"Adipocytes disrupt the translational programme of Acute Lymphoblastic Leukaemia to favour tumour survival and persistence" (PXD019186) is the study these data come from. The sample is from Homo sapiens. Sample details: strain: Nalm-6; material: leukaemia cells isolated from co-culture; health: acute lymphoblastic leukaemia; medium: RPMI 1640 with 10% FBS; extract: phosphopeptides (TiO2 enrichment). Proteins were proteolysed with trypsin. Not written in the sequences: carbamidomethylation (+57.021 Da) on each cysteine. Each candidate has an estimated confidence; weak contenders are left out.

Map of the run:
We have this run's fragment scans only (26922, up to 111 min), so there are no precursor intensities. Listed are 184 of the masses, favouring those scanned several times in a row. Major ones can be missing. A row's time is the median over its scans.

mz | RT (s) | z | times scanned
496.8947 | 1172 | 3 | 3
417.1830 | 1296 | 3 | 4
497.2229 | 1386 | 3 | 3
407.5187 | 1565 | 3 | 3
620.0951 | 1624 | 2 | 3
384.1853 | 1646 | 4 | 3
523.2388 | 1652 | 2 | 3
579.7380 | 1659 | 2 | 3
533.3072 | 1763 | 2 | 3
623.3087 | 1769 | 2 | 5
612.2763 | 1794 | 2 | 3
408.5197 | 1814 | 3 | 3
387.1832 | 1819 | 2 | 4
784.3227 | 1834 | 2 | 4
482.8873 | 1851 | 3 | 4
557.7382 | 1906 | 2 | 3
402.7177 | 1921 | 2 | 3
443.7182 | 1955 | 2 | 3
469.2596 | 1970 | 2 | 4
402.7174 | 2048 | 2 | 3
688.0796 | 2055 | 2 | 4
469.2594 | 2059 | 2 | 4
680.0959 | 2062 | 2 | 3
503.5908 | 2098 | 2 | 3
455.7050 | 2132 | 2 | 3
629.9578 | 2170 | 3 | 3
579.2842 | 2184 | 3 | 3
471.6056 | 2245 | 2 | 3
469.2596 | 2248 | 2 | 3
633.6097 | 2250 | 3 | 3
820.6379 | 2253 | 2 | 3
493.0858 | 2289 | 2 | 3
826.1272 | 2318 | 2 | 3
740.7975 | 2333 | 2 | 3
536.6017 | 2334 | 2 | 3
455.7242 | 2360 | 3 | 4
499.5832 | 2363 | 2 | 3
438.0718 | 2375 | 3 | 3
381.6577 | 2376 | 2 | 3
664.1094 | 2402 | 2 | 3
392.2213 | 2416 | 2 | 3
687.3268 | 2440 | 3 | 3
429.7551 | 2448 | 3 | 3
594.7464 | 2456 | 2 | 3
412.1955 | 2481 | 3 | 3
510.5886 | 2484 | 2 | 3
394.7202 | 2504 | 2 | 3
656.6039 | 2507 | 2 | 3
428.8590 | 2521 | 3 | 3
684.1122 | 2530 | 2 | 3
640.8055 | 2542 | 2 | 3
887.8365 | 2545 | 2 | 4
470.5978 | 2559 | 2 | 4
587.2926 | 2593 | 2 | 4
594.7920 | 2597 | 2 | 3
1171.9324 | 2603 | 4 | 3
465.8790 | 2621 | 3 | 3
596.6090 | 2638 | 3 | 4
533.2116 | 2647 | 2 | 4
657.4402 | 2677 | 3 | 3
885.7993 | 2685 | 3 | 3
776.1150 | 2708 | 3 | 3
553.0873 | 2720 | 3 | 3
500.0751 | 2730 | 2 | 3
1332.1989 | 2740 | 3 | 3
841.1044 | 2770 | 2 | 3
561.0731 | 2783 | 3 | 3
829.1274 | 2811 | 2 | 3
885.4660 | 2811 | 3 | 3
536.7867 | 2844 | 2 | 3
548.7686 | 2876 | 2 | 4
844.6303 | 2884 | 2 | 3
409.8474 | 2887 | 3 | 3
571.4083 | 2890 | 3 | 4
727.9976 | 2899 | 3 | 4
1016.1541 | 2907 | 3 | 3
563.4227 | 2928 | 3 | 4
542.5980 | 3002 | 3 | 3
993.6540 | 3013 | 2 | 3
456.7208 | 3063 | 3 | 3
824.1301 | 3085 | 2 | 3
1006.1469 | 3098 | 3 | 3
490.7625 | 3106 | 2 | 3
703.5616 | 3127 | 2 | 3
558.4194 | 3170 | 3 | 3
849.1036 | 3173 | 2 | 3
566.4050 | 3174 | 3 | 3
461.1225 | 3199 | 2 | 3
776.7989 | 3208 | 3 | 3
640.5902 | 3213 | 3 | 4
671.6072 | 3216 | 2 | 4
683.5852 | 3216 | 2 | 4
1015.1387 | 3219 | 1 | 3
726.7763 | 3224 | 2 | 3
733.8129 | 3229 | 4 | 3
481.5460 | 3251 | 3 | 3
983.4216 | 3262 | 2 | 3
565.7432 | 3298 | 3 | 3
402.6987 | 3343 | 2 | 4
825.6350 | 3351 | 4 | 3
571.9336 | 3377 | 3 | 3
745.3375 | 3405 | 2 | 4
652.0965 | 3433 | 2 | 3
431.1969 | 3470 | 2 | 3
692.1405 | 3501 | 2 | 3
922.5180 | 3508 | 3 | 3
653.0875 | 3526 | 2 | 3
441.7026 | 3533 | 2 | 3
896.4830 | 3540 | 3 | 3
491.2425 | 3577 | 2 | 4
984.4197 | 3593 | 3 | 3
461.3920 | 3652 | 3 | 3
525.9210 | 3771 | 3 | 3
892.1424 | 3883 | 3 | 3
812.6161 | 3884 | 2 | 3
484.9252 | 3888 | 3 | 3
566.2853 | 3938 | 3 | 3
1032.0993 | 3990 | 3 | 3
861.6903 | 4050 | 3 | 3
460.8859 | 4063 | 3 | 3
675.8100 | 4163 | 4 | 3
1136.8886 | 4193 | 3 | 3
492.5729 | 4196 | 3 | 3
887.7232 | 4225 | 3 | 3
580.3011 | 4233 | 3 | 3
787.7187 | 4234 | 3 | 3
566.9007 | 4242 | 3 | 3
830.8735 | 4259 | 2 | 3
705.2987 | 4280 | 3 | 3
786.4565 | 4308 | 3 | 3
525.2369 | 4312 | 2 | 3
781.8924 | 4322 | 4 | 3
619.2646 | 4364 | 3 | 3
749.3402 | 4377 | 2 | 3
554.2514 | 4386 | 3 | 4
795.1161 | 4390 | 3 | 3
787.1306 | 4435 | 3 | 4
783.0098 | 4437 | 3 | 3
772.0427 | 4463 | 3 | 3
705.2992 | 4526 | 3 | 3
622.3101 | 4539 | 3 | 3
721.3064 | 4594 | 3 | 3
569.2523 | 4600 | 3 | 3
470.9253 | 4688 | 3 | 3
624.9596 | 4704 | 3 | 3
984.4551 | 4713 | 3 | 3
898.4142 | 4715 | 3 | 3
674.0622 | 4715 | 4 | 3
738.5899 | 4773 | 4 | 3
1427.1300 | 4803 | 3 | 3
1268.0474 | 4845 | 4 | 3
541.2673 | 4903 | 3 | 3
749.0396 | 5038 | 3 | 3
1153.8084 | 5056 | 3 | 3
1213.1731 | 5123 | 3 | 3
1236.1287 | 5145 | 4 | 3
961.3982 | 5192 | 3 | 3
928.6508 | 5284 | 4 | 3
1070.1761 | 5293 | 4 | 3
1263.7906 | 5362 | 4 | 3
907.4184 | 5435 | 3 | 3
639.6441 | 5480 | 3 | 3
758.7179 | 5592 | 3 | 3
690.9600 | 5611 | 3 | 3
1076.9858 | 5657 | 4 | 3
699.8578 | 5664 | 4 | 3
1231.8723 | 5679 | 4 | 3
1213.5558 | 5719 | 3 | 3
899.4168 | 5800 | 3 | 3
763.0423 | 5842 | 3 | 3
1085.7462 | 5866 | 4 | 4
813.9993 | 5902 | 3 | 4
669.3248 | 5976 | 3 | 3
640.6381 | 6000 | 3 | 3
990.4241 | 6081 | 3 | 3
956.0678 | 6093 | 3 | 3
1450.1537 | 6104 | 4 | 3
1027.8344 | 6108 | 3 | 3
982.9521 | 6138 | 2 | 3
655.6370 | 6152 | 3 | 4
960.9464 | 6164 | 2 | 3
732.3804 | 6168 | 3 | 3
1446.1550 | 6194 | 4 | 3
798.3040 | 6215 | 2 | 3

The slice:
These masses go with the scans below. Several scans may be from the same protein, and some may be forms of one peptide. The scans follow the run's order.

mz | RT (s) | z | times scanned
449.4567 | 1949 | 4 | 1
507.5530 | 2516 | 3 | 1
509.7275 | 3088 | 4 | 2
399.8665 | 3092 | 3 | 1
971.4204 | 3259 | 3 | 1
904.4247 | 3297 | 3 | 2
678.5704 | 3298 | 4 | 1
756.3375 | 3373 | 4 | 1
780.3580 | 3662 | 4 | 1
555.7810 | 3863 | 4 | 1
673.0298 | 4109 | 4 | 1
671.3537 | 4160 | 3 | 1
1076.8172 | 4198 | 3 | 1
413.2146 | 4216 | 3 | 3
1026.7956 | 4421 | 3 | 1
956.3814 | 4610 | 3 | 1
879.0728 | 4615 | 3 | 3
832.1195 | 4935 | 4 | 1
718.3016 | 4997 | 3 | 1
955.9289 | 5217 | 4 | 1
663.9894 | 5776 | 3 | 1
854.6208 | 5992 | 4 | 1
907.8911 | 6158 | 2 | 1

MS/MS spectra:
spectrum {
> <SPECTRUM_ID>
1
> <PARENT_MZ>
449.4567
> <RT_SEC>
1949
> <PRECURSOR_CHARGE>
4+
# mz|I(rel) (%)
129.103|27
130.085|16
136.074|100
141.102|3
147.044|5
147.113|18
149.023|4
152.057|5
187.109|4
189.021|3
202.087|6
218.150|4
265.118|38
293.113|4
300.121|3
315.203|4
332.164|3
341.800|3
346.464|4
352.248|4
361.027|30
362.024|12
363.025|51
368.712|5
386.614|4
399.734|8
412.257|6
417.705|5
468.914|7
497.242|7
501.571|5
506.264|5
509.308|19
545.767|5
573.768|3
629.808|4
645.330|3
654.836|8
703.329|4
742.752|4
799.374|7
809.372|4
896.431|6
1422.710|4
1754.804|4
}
Proposed peptide: YEPSDKDRQS(+79.97)PPPAK
Certainty: probable
Runners-up: YEPS(+79.97)DKDRQSPPPAK (unlikely)
From: Zinc finger CCCH domain-containing protein 18 (ZC3H18, Q86VM9)
Ions assigned (top candidate): {"136.074": "immonium Y", "265.118": "a2", "129.103": "y1-H2O", "509.308": "y5", "147.113": "y1", "130.085": "y1-NH3", "412.257": "y4", "501.571": "y13³⁺", "218.150": "y2", "293.113": "b2", "703.329": "y12²⁺", "315.203": "y3", "300.121": "internal PSD"}

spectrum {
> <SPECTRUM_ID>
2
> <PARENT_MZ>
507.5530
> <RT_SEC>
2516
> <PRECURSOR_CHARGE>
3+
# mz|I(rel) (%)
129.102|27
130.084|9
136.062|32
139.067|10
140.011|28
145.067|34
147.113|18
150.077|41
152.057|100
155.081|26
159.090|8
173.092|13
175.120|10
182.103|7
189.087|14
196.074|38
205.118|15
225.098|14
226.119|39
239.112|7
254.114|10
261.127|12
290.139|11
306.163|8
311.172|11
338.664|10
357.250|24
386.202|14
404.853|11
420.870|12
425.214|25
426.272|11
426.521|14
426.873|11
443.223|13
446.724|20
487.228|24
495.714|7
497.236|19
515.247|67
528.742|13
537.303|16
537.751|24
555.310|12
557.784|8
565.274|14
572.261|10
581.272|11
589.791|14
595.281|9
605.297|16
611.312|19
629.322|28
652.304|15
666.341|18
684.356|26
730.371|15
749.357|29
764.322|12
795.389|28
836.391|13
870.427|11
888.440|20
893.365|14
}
Proposed peptide: GSS(+79.97)PSHSATSVHTSV
Certainty: likely
Runners-up: GS(+79.97)SPSHSATSVHTSV (unlikely)
From: Phosphatidylinositol-3-phosphate phosphatase MTMR1 (MTMR1, Q13613)
Ions assigned (top candidate): {"629.322": "y6", "425.214": "y4-H2O", "888.440": "y9", "611.312": "y6-H2O", "605.297": "y12²⁺", "730.371": "y7", "205.118": "y2", "443.223": "y4", "870.427": "y9-H2O", "306.163": "y3"}

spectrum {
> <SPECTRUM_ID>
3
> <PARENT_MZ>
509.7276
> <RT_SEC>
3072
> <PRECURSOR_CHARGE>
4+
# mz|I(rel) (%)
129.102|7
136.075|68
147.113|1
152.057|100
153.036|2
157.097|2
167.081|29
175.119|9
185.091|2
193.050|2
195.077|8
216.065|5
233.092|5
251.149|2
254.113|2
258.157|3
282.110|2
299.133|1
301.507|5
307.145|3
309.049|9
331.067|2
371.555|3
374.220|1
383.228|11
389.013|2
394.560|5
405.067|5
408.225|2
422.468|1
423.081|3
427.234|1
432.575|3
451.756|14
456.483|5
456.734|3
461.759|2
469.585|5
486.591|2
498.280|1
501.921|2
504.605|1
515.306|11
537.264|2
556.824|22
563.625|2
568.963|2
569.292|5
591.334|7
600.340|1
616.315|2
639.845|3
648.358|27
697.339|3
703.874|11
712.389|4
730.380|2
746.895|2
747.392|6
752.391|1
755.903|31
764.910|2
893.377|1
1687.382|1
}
Proposed peptide: YS(+79.97)PSQNS(+79.97)PIHHIPSRR
Certainty: probable
From: Bcl-2-associated transcription factor 1 (BCLAF1, Q9NYF8)
Ions assigned: {"136.075": "immonium Y", "755.903": "y13-H3PO4²⁺", "167.081": "internal PS-H2O", "648.358": "y11-H3PO4²⁺", "556.824": "y9²⁺", "451.756": "y7²⁺", "383.228": "y6²⁺", "515.306": "y4", "175.119": "y1", "591.334": "y10-H3PO4²⁺", "233.092": "b2-H3PO4", "301.507": "y7³⁺", "712.389": "y12-H3PO4²⁺", "258.157": "y4²⁺", "371.555": "y9³⁺", "697.339": "y11²⁺", "185.091": "internal PS", "331.067": "b2", "157.097": "internal PS-CO", "251.149": "internal IH", "498.280": "y4-NH3", "374.220": "y6-H2O²⁺"}

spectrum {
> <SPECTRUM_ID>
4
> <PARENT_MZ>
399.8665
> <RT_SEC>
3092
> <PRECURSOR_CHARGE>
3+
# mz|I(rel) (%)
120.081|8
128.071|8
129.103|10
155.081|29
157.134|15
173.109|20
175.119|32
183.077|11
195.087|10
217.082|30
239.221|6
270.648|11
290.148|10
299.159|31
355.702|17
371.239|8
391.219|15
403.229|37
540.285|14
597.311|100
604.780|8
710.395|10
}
Proposed peptide: EATDAIGHLDR
Certainty: confident
From: Interleukin enhancer-binding factor 3 (ILF3, Q12906)
Ions assigned: {"597.311": "y5", "403.229": "y3", "175.119": "y1", "299.159": "y5²⁺", "217.082": "internal TD", "355.702": "y6²⁺", "391.219": "y7²⁺", "540.285": "y4", "183.077": "b2-H2O", "270.648": "y4²⁺", "710.395": "y6", "290.148": "y2", "195.087": "internal GH"}

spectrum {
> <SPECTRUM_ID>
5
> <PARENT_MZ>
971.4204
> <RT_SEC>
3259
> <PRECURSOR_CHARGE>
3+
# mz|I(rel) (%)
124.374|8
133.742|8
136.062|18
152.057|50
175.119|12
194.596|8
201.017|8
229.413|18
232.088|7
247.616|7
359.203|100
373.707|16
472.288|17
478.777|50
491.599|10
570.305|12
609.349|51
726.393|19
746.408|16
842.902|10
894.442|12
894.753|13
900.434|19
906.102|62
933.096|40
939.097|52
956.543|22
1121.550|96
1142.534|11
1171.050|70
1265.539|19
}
Proposed peptide: SGSGSVGNGSSRYS(+79.97)PSQNS(+79.97)PIHHIPSR
Certainty: unlikely
Runners-up: SGSGS(+79.97)VGNGSSRYSPSQNS(+79.97)PIHHIPSR (unlikely); S(+79.97)GSGSVGNGSSRYSPSQNS(+79.97)PIHHIPSR (unlikely); SGS(+79.97)GSVGNGSSRYSPSQNS(+79.97)PIHHIPSR (unlikely)
From: Bcl-2-associated transcription factor 1 (BCLAF1, Q9NYF8), if the peptide is right
Ions assigned (top candidate): {"359.203": "y3", "609.349": "y5", "478.777": "y8²⁺", "956.543": "y8", "472.288": "y4", "373.707": "y6²⁺", "746.408": "y6", "175.119": "y1", "570.305": "y10-H3PO4²⁺"}

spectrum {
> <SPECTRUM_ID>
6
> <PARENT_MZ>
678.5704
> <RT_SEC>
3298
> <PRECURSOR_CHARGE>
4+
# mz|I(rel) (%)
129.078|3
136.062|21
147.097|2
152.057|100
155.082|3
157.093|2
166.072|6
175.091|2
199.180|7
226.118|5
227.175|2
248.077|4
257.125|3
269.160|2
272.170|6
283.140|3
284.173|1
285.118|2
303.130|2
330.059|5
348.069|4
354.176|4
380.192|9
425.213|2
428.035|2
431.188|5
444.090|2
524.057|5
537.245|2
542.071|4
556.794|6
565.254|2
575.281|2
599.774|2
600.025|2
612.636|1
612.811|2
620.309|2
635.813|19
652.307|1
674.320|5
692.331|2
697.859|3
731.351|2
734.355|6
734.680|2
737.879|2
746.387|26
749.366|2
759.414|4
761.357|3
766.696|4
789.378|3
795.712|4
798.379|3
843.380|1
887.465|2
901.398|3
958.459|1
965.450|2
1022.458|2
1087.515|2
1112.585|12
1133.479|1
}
Proposed peptide: SSQQPST(+79.97)PQQAPPGQPQQGTFVAHK
Certainty: possible
Runners-up: SSQQPS(+79.97)TPQQAPPGQPQQGTFVAHK (unlikely)
From: Zinc finger CCCH domain-containing protein 18 (ZC3H18, Q86VM9)
Ions assigned (top candidate): {"746.387": "y14²⁺", "1112.585": "y10", "556.794": "y10²⁺", "431.188": "b4", "759.414": "y7", "697.859": "y13²⁺", "887.465": "y8", "737.879": "y14-NH3²⁺", "285.118": "b3-H2O", "303.130": "b3", "284.173": "y2"}

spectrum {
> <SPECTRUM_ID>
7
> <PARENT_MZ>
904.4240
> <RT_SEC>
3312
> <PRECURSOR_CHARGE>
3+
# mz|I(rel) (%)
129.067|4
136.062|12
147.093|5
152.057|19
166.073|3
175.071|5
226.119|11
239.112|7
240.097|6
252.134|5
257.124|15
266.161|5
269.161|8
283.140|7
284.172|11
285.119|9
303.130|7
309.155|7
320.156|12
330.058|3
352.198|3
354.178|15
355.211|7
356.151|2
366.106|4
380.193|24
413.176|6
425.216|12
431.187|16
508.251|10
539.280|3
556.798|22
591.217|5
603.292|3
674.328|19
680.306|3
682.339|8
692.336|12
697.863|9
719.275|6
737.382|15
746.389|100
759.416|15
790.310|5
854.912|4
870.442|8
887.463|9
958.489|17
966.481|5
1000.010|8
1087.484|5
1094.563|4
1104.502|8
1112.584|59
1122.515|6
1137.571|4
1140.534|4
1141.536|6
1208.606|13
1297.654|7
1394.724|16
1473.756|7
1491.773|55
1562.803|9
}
Proposed peptide: SSQQPST(+79.97)PQQAPPGQPQQGTFVAHK
Certainty: probable
From: Zinc finger CCCH domain-containing protein 18 (ZC3H18, Q86VM9)
Ions assigned: {"746.389": "y14²⁺", "1112.584": "y10", "1491.773": "y14", "380.193": "internal PPGQ", "556.798": "y10²⁺", "958.489": "y18²⁺", "1394.724": "y13", "431.187": "b4", "354.178": "internal QQP", "257.124": "internal QQ", "759.416": "y7", "737.382": "y14-H2O²⁺", "425.216": "internal PQQA", "284.172": "y2", "226.119": "internal QP", "508.251": "internal PGQPQ", "887.463": "y8", "1562.803": "y15", "285.119": "b3-H2O", "697.863": "y13²⁺", "1000.010": "y19-H3PO4²⁺", "870.442": "y8-NH3", "303.130": "b3", "1297.654": "y12", "283.140": "internal PGQ", "355.211": "y3", "1473.756": "y14-H2O", "1122.515": "b11-H3PO4", "413.176": "b4-H2O", "719.275": "internal PST(+79.97)PQQ", "591.217": "internal PST(+79.97)PQ", "175.071": "b2", "266.161": "y2-H2O", "252.134": "internal PPG", "366.106": "internal PST(+79.97)", "1094.563": "y10-H2O"}

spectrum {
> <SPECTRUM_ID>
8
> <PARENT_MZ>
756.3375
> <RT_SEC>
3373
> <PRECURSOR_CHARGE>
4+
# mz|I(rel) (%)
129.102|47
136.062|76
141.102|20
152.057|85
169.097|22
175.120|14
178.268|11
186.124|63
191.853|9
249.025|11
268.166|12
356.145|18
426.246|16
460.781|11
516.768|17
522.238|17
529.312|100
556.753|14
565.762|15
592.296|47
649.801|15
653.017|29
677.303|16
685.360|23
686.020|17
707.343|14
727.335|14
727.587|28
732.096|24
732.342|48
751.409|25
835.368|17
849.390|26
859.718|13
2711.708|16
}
Proposed peptide: RSS(+79.97)LPLDHGSPAQENPESEKSS(+79.97)PAVSR
Certainty: possible
Runners-up: RS(+79.97)SLPLDHGSPAQENPESEKSS(+79.97)PAVSR (unlikely); RSS(+79.97)LPLDHGSPAQENPESEKS(+79.97)SPAVSR (unlikely); RS(+79.97)SLPLDHGSPAQENPESEKS(+79.97)SPAVSR (unlikely)
From: DENN domain-containing protein 4C (DENND4C, Q5VZ89)
Ions assigned (top candidate): {"529.312": "y5", "849.390": "b7", "751.409": "b7-H3PO4", "685.360": "y7-H3PO4", "522.238": "b9²⁺", "516.768": "b10-H3PO4²⁺", "835.368": "b15²⁺", "426.246": "b4-H3PO4", "677.303": "y12²⁺", "649.801": "b12²⁺", "556.753": "b10-H2O²⁺", "175.120": "y1", "268.166": "internal PAV"}

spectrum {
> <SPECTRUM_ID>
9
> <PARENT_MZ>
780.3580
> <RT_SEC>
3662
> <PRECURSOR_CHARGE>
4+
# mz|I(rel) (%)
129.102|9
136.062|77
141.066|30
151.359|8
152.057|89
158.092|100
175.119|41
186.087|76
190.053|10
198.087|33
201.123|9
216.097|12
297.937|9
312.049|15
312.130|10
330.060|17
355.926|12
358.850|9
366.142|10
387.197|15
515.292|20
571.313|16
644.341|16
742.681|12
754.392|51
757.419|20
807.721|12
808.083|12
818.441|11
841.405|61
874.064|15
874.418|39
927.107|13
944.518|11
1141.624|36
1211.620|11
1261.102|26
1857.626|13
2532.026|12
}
Proposed peptide: NAGSAVTMSDEHANKPAES(+79.97)PTSVLEKPDR
Certainty: probable
From: Zinc finger protein 407 (ZNF407, Q9C0G0)
Ions assigned: {"158.092": "a2", "186.087": "b2", "754.392": "y14-H3PO4²⁺", "175.119": "y1", "1141.624": "y10", "198.087": "internal AGS-H2O", "1261.102": "y23-H3PO4²⁺", "515.292": "y4", "757.419": "y6", "644.341": "y5", "571.313": "y10²⁺", "387.197": "y3", "216.097": "internal AGS", "818.441": "y15-H3PO4²⁺", "312.130": "b4-H2O", "201.123": "internal VT"}

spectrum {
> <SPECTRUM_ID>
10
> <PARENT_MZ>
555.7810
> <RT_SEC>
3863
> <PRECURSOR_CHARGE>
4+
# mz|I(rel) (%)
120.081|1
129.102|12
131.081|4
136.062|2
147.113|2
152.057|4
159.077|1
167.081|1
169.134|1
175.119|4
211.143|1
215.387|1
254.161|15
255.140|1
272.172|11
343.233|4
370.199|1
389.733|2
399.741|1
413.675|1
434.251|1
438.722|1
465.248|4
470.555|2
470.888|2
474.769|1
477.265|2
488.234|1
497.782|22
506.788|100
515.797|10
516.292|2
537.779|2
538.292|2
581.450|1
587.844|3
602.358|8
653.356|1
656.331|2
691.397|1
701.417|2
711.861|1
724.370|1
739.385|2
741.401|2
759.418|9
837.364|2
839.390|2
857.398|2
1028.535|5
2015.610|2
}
Proposed peptide: KSPSGPVKS(+79.97)PPLS(+79.97)PVGTTPVK
Certainty: likely
Runners-up: KS(+79.97)PSGPVKSPPLS(+79.97)PVGTTPVK (unlikely)
From: Ashwin (C2orf49, Q9BVC5)
Ions assigned (top candidate): {"129.102": "y1-H2O", "602.358": "y6", "343.233": "y3", "587.844": "y12-H3PO4²⁺", "701.417": "y7", "147.113": "y1", "653.356": "b7", "434.251": "y9-H3PO4²⁺", "399.741": "y8²⁺"}

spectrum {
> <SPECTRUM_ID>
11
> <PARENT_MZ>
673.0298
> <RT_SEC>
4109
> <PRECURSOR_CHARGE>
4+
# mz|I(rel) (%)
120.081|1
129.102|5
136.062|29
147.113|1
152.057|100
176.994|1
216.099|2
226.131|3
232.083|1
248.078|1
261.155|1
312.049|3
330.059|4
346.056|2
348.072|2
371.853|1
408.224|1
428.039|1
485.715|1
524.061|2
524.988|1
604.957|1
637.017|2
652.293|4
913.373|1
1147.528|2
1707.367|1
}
Proposed peptide: SQEEPKDTFEHDPS(+79.97)ESIDEFNK at M+1
Certainty: possible
Runners-up: SQEEPKDTFEHDPSES(+79.97)IDEFNK at M+1 (unlikely); SQEEPKDT(+79.97)FEHDPSESIDEFNK at M+1 (unlikely)
From: Bcl-2-associated transcription factor 1 (BCLAF1, Q9NYF8)
Ions assigned (top candidate): {"129.102": "y1-H2O", "652.293": "y5", "216.099": "b2", "1147.528": "y10-H3PO4", "408.224": "y3", "913.373": "b16-H3PO4²⁺", "120.081": "immonium F", "147.113": "y1", "261.155": "y2"}

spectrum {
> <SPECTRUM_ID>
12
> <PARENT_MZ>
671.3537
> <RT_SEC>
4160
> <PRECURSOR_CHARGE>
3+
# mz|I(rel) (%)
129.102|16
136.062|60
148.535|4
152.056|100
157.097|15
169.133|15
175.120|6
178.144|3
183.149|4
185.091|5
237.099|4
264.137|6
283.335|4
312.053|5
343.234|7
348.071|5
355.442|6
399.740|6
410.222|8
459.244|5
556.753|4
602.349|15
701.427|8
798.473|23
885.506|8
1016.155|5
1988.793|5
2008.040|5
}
Proposed peptide: SPSGPVKS(+79.97)PPLSPVGTTPVK
Certainty: likely
Runners-up: SPS(+79.97)GPVKSPPLSPVGTTPVK (unlikely); S(+79.97)PSGPVKSPPLSPVGTTPVK (unlikely)
From: Ashwin (C2orf49, Q9BVC5)
Ions assigned (top candidate): {"798.473": "y8", "129.102": "y1-H2O", "602.349": "y6", "157.097": "a2", "885.506": "y9", "701.427": "y7", "410.222": "b9-H3PO4²⁺", "343.234": "y3", "399.740": "y8²⁺", "185.091": "b2"}

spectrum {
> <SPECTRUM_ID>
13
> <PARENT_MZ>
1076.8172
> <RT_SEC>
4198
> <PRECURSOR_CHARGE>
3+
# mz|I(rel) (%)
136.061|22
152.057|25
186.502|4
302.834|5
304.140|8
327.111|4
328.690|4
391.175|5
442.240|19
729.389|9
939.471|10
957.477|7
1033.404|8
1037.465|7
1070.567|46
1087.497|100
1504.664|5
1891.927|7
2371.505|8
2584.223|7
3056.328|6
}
Proposed peptide: S(+79.97)PHSPSPIATPPSQSSSCSDAPMLSTVHSAK
Certainty: unlikely
Runners-up: SPHS(+79.97)PSPIATPPSQSSSCSDAPMLSTVHSAK (unlikely); SPHSPS(+79.97)PIATPPSQSSSCSDAPMLSTVHSAK (unlikely)
From: Bcl-2-associated transcription factor 1 (BCLAF1, Q9NYF8), if the peptide is right
Ions assigned (top candidate): {"1087.497": "y21²⁺", "1070.567": "y10", "442.240": "y4", "729.389": "y7", "304.140": "b3-H3PO4", "957.477": "b10-H3PO4", "1037.465": "b10-H2O", "391.175": "b4-H3PO4"}

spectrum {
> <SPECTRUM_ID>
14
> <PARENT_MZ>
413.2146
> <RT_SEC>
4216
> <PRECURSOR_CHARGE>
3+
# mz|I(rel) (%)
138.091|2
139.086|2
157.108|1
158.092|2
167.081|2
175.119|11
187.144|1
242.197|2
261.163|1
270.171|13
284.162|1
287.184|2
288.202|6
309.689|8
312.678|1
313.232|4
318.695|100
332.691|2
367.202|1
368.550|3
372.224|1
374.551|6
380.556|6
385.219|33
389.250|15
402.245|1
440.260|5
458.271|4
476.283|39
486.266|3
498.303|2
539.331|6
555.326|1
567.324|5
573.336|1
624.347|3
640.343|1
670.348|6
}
Proposed peptide: RIDIS(+79.97)PSTLR
Certainty: confident
From: Bcl-2-associated transcription factor 1 (BCLAF1, Q9NYF8)
Ions assigned: {"476.283": "y4", "385.219": "b3", "389.250": "y3", "175.119": "y1", "288.202": "y2", "380.556": "precursor-H3PO4³⁺", "567.324": "b5-H3PO4", "458.271": "y4-H2O", "158.092": "y1-NH3", "498.303": "b4", "332.691": "b6-H3PO4²⁺", "242.197": "a2", "573.336": "y5", "555.326": "y5-H2O", "284.162": "b5-H3PO4²⁺", "157.108": "y1-H2O", "372.224": "y3-NH3"}

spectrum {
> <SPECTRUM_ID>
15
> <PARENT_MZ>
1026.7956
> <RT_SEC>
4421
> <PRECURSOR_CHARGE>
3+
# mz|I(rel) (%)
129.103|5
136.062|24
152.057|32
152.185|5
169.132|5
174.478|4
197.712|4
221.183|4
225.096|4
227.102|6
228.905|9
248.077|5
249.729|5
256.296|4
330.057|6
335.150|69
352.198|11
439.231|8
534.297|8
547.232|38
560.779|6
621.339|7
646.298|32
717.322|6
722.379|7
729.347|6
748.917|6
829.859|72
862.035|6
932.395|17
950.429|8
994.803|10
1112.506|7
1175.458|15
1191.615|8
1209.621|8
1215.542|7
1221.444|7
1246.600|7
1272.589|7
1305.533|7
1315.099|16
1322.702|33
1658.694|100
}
Proposed peptide: LTHSLS(+79.97)TSDITAIPEKENEGNDVPDCR
Certainty: unlikely
Runners-up: LTHSLSTS(+79.97)DITAIPEKENEGNDVPDCR (unlikely); LTHSLST(+79.97)SDITAIPEKENEGNDVPDCR (unlikely); LTHSLSTSDIT(+79.97)AIPEKENEGNDVPDCR (unlikely)
From: Protein Mdm4 (MDM4, O15151)
Ions assigned (top candidate): {"1658.694": "y14", "829.859": "y14²⁺", "335.150": "y2", "547.232": "y4", "1322.702": "b13-H3PO4", "646.298": "y5", "932.395": "y8", "1315.099": "b24²⁺", "1175.458": "y10", "352.198": "b3", "534.297": "b5-H2O", "1209.621": "b12-H3PO4", "439.231": "b4", "621.339": "b6-H3PO4", "722.379": "b7-H3PO4", "227.102": "internal PE", "225.096": "internal HS"}

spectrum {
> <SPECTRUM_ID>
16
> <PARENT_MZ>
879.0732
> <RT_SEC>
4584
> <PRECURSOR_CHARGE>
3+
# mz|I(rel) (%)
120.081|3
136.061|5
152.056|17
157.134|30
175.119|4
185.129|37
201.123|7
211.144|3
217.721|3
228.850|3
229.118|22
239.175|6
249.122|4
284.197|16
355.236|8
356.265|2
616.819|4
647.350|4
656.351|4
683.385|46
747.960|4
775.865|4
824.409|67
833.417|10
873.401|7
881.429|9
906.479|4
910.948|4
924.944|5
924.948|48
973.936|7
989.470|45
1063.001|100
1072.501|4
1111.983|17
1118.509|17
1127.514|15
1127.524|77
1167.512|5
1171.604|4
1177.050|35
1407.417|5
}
Proposed peptide: ALVEFESNPEETREPGS(+79.97)PPSVQR
Certainty: probable
From: Coiled-coil domain-containing protein 86 (CCDC86, Q9H6F5)
Ions assigned: {"1063.001": "y19-H3PO4²⁺", "1127.524": "y20-H3PO4²⁺", "824.409": "y15-H3PO4²⁺", "683.385": "y6", "989.470": "y18-H3PO4²⁺", "185.129": "b2", "1177.050": "y21-H3PO4²⁺", "157.134": "a2", "229.118": "internal VE", "1111.983": "y19²⁺", "284.197": "b3", "881.429": "y16-H3PO4²⁺", "873.401": "y15²⁺", "973.936": "y17²⁺", "201.123": "internal VE-CO", "924.944": "y17-H3PO4²⁺", "1167.512": "y20-H2O²⁺", "906.479": "y9-H3PO4", "175.119": "y1", "120.081": "immonium F"}

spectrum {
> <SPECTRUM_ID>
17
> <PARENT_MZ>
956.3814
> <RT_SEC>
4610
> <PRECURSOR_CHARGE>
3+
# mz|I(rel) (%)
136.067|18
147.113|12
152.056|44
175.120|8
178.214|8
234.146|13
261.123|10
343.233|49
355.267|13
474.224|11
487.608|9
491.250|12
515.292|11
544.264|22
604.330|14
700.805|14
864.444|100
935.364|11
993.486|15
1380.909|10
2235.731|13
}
Proposed peptide: LPQQDHT(+79.97)TTTDS(+79.97)EMEEPYLQESK
Certainty: unlikely
Runners-up: LPQQDHTT(+79.97)TTDS(+79.97)EMEEPYLQESK (unlikely); LPQQDHTTT(+79.97)TDS(+79.97)EMEEPYLQESK (unlikely); LPQQDHTTTT(+79.97)DS(+79.97)EMEEPYLQESK (unlikely)
From: Polyhomeotic-like protein 2 (PHC2, Q8IXK0), if the peptide is right
Ions assigned (top candidate): {"864.444": "y7", "993.486": "y8", "604.330": "y5", "234.146": "y2", "147.113": "y1", "491.250": "y4", "474.224": "y4-NH3", "261.123": "internal PY"}

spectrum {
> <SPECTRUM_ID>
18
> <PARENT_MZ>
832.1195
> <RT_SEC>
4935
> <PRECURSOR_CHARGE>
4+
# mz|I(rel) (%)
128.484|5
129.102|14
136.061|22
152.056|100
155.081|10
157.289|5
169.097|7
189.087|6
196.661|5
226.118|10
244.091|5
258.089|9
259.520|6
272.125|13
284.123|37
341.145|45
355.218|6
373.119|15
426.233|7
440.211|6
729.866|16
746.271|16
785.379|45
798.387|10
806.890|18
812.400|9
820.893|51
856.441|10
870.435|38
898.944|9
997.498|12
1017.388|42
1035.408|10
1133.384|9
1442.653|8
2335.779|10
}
Proposed peptide: KYTELPHGAISEDQAVGPADIPCDSTGQTST(+79.97)
Certainty: unlikely
Runners-up: KYTELPHGAISEDQAVGPADIPCDS(+79.97)TGQTST (unlikely); KYTELPHGAISEDQAVGPADIPCDSTGQTS(+79.97)T (unlikely); KYTELPHGAISEDQAVGPADIPCDSTGQT(+79.97)ST (unlikely)
From: dCTP pyrophosphatase 1 (DCTPP1, Q9H773), if the peptide is right
Ions assigned (top candidate): {"820.893": "b15²⁺", "785.379": "b14²⁺", "341.145": "internal GPAD", "870.435": "b16²⁺", "284.123": "internal PAD", "373.119": "internal PCD", "997.498": "b9", "1035.408": "y10-H3PO4", "226.118": "internal GPA", "812.400": "b15-NH3²⁺", "1133.384": "y10", "898.944": "b17²⁺", "189.087": "y2-H3PO4"}

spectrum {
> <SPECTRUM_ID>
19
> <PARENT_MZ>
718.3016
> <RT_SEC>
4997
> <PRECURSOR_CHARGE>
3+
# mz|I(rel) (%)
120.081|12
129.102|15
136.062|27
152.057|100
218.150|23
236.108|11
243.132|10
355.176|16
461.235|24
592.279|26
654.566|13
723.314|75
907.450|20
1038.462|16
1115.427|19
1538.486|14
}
Proposed peptide: KSS(+79.97)LDSNSSEMAIMMGADAK
Certainty: unlikely
Runners-up: KS(+79.97)SLDSNSSEMAIMMGADAK (unlikely); KSSLDS(+79.97)NSSEMAIMMGADAK (unlikely); KSSLDSNS(+79.97)SEMAIMMGADAK (unlikely)
From: DENN domain-containing protein 4C (DENND4C, Q5VZ89), if the peptide is right
Ions assigned (top candidate): {"723.314": "y7", "592.279": "y6", "461.235": "y5", "218.150": "y2", "907.450": "y9", "1115.427": "b10", "1038.462": "y10", "129.102": "y1-H2O"}

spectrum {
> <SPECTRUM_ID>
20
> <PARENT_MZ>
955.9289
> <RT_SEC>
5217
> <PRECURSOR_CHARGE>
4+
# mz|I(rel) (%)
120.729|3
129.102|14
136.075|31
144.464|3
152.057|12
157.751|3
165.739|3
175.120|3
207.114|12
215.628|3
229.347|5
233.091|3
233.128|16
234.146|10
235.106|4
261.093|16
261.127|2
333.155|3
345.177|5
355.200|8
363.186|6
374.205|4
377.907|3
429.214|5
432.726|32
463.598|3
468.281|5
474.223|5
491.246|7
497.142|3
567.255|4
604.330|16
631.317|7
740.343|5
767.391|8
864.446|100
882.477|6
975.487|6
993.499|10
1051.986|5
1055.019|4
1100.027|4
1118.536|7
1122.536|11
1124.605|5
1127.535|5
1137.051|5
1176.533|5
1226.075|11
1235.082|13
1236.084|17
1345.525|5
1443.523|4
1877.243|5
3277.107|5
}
Proposed peptide: YAQGFLPEKLPQQDHTTT(+79.97)TDSEMEEPYLQESK
Certainty: unlikely
Runners-up: YAQGFLPEKLPQQDHT(+79.97)TTTDSEMEEPYLQESK (unlikely); YAQGFLPEKLPQQDHTT(+79.97)TTDSEMEEPYLQESK (unlikely); YAQGFLPEKLPQQDHTTTT(+79.97)DSEMEEPYLQESK (unlikely)
From: Polyhomeotic-like protein 2 (PHC2, Q8IXK0)
Ions assigned (top candidate): {"864.446": "y7", "432.726": "y7²⁺", "136.075": "immonium Y", "604.330": "y5", "261.093": "internal EM", "129.102": "y1-H2O", "207.114": "a2", "1122.536": "y9", "234.146": "y2", "993.499": "y8", "767.391": "y6", "355.200": "internal PEK", "491.246": "y4", "975.487": "y8-H2O", "363.186": "y3", "345.177": "y3-H2O", "474.223": "y4-NH3", "1176.533": "b20²⁺", "1127.535": "b20-H3PO4²⁺", "468.281": "internal LPEK", "374.205": "internal PYL", "567.255": "b5", "235.106": "b2", "333.155": "internal QGF"}

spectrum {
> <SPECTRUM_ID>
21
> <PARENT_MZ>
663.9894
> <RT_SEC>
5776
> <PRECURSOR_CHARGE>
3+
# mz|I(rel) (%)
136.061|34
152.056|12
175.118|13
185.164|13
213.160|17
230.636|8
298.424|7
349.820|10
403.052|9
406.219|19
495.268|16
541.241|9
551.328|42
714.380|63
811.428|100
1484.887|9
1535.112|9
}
Proposed peptide: VLAGETLS(+79.97)VNDPPDVLDR
Certainty: possible
Runners-up: VLAGET(+79.97)LSVNDPPDVLDR (unlikely)
From: Interleukin enhancer-binding factor 3 (ILF3, Q12906), if the peptide is right
Ions assigned (top candidate): {"811.428": "y7", "714.380": "y6", "406.219": "y7²⁺", "213.160": "b2", "185.164": "a2", "175.118": "y1"}

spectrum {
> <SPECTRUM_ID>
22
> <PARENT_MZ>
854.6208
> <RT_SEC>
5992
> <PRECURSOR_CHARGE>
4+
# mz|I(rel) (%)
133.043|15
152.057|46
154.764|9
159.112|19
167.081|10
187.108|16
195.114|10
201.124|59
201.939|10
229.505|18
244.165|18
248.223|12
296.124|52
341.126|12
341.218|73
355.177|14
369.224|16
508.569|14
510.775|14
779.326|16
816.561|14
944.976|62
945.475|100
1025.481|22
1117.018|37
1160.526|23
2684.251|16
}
Proposed peptide: SVS(+79.97)PESNDSISEELNHFKPIVCSPCT(+79.97)PPK
Certainty: unlikely
Runners-up: SVS(+79.97)PESNDSISEELNHFKPIVCS(+79.97)PCTPPK (unlikely); SVSPES(+79.97)NDSISEELNHFKPIVCSPCT(+79.97)PPK (unlikely)
From: E3 ubiquitin-protein ligase RNF169 (RNF169, Q8NCN4), if the peptide is right
Ions assigned (top candidate): {"341.218": "y3", "1117.018": "y18²⁺", "1160.526": "y19²⁺", "159.112": "a2", "244.165": "y2", "779.326": "y6", "187.108": "b2", "133.043": "immonium C(cam)"}

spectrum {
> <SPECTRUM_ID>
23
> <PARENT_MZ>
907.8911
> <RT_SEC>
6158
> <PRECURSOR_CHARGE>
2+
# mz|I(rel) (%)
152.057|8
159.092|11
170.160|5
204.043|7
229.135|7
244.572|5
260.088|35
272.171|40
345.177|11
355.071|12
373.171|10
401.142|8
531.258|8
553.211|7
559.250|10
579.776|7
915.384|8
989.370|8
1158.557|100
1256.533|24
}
Proposed peptide: SGDIWPGLSAYDNS(+79.97)PR
Certainty: probable
From: Bcl-2-associated transcription factor 1 (BCLAF1, Q9NYF8)
Ions assigned: {"1158.557": "y11-H3PO4", "272.171": "y2", "260.088": "b3", "1256.533": "y11", "345.177": "a4", "159.092": "immonium W", "559.250": "b5", "373.171": "b4", "989.370": "y8", "531.258": "y10-H3PO4²⁺", "553.211": "y4", "579.776": "y11-H3PO4²⁺"}

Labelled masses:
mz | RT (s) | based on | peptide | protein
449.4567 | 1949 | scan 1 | YEPSDKDRQS(+79.97)PPPAK (site uncertain) | ZC3H18
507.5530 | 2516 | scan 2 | GSS(+79.97)PSHSATSVHTSV (site uncertain) | MTMR1
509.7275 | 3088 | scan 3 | YS(+79.97)PSQNS(+79.97)PIHHIPSRR | BCLAF1
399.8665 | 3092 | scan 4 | EATDAIGHLDR | ILF3
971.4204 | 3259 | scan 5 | SGSGSVGNGSSRYS(+79.97)PSQNS(+79.97)PIHHIPSR (only a guess) | BCLAF1, if the peptide is right
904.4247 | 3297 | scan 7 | SSQQPST(+79.97)PQQAPPGQPQQGTFVAHK | ZC3H18
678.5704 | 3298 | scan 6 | SSQQPST(+79.97)PQQAPPGQPQQGTFVAHK (site uncertain) | ZC3H18
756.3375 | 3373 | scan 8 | RSS(+79.97)LPLDHGSPAQENPESEKSS(+79.97)PAVSR (site uncertain) | DENND4C
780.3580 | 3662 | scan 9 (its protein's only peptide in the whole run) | NAGSAVTMSDEHANKPAES(+79.97)PTSVLEKPDR | ZNF407 (rests on one peptide)
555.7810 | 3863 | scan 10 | KSPSGPVKS(+79.97)PPLS(+79.97)PVGTTPVK (site uncertain) | C2orf49
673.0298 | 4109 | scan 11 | SQEEPKDTFEHDPS(+79.97)ESIDEFNK at M+1 (site uncertain) | BCLAF1
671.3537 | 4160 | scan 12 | SPSGPVKS(+79.97)PPLSPVGTTPVK (site uncertain) | C2orf49
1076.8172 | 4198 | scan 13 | S(+79.97)PHSPSPIATPPSQSSSCSDAPMLSTVHSAK (only a guess) | BCLAF1, if the peptide is right
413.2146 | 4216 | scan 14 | RIDIS(+79.97)PSTLR | BCLAF1
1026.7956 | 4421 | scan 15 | LTHSLS(+79.97)TSDITAIPEKENEGNDVPDCR (site uncertain) | MDM4
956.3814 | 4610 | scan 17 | LPQQDHT(+79.97)TTTDS(+79.97)EMEEPYLQESK (only a guess) | PHC2, if the peptide is right
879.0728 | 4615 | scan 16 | ALVEFESNPEETREPGS(+79.97)PPSVQR | CCDC86
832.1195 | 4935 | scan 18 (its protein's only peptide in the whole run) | KYTELPHGAISEDQAVGPADIPCDSTGQTST(+79.97) (only a guess) | DCTPP1, if the peptide is right (rests on one peptide)
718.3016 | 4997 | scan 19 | KSS(+79.97)LDSNSSEMAIMMGADAK (only a guess) | DENND4C, if the peptide is right
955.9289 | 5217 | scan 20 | YAQGFLPEKLPQQDHTTT(+79.97)TDSEMEEPYLQESK (site uncertain) | PHC2
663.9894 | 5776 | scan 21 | VLAGETLS(+79.97)VNDPPDVLDR (only a guess) | ILF3, if the peptide is right
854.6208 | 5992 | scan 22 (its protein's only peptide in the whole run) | SVS(+79.97)PESNDSISEELNHFKPIVCSPCT(+79.97)PPK (only a guess) | RNF169, if the peptide is right (rests on one peptide)
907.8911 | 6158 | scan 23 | SGDIWPGLSAYDNS(+79.97)PR | BCLAF1

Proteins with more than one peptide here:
- Scans 1, 6 and 7: 2 peptides of Zinc finger CCCH domain-containing protein 18 (ZC3H18, Q86VM9). These scans cover residues 790-814 and 833-847 of its 953 residues.
- Scans 3, 11, 14 and 23: 4 peptides of Bcl-2-associated transcription factor 1 (BCLAF1, Q9NYF8). These scans cover residues 183-204, 209-224, 284-299 and 654-663 of its 920 residues. Scans 5 and 13 may belong here too.
- Scans 10 and 12: 2 peptides of Ashwin (C2orf49, Q9BVC5). These scans cover residues 181-201 of its 232 residues.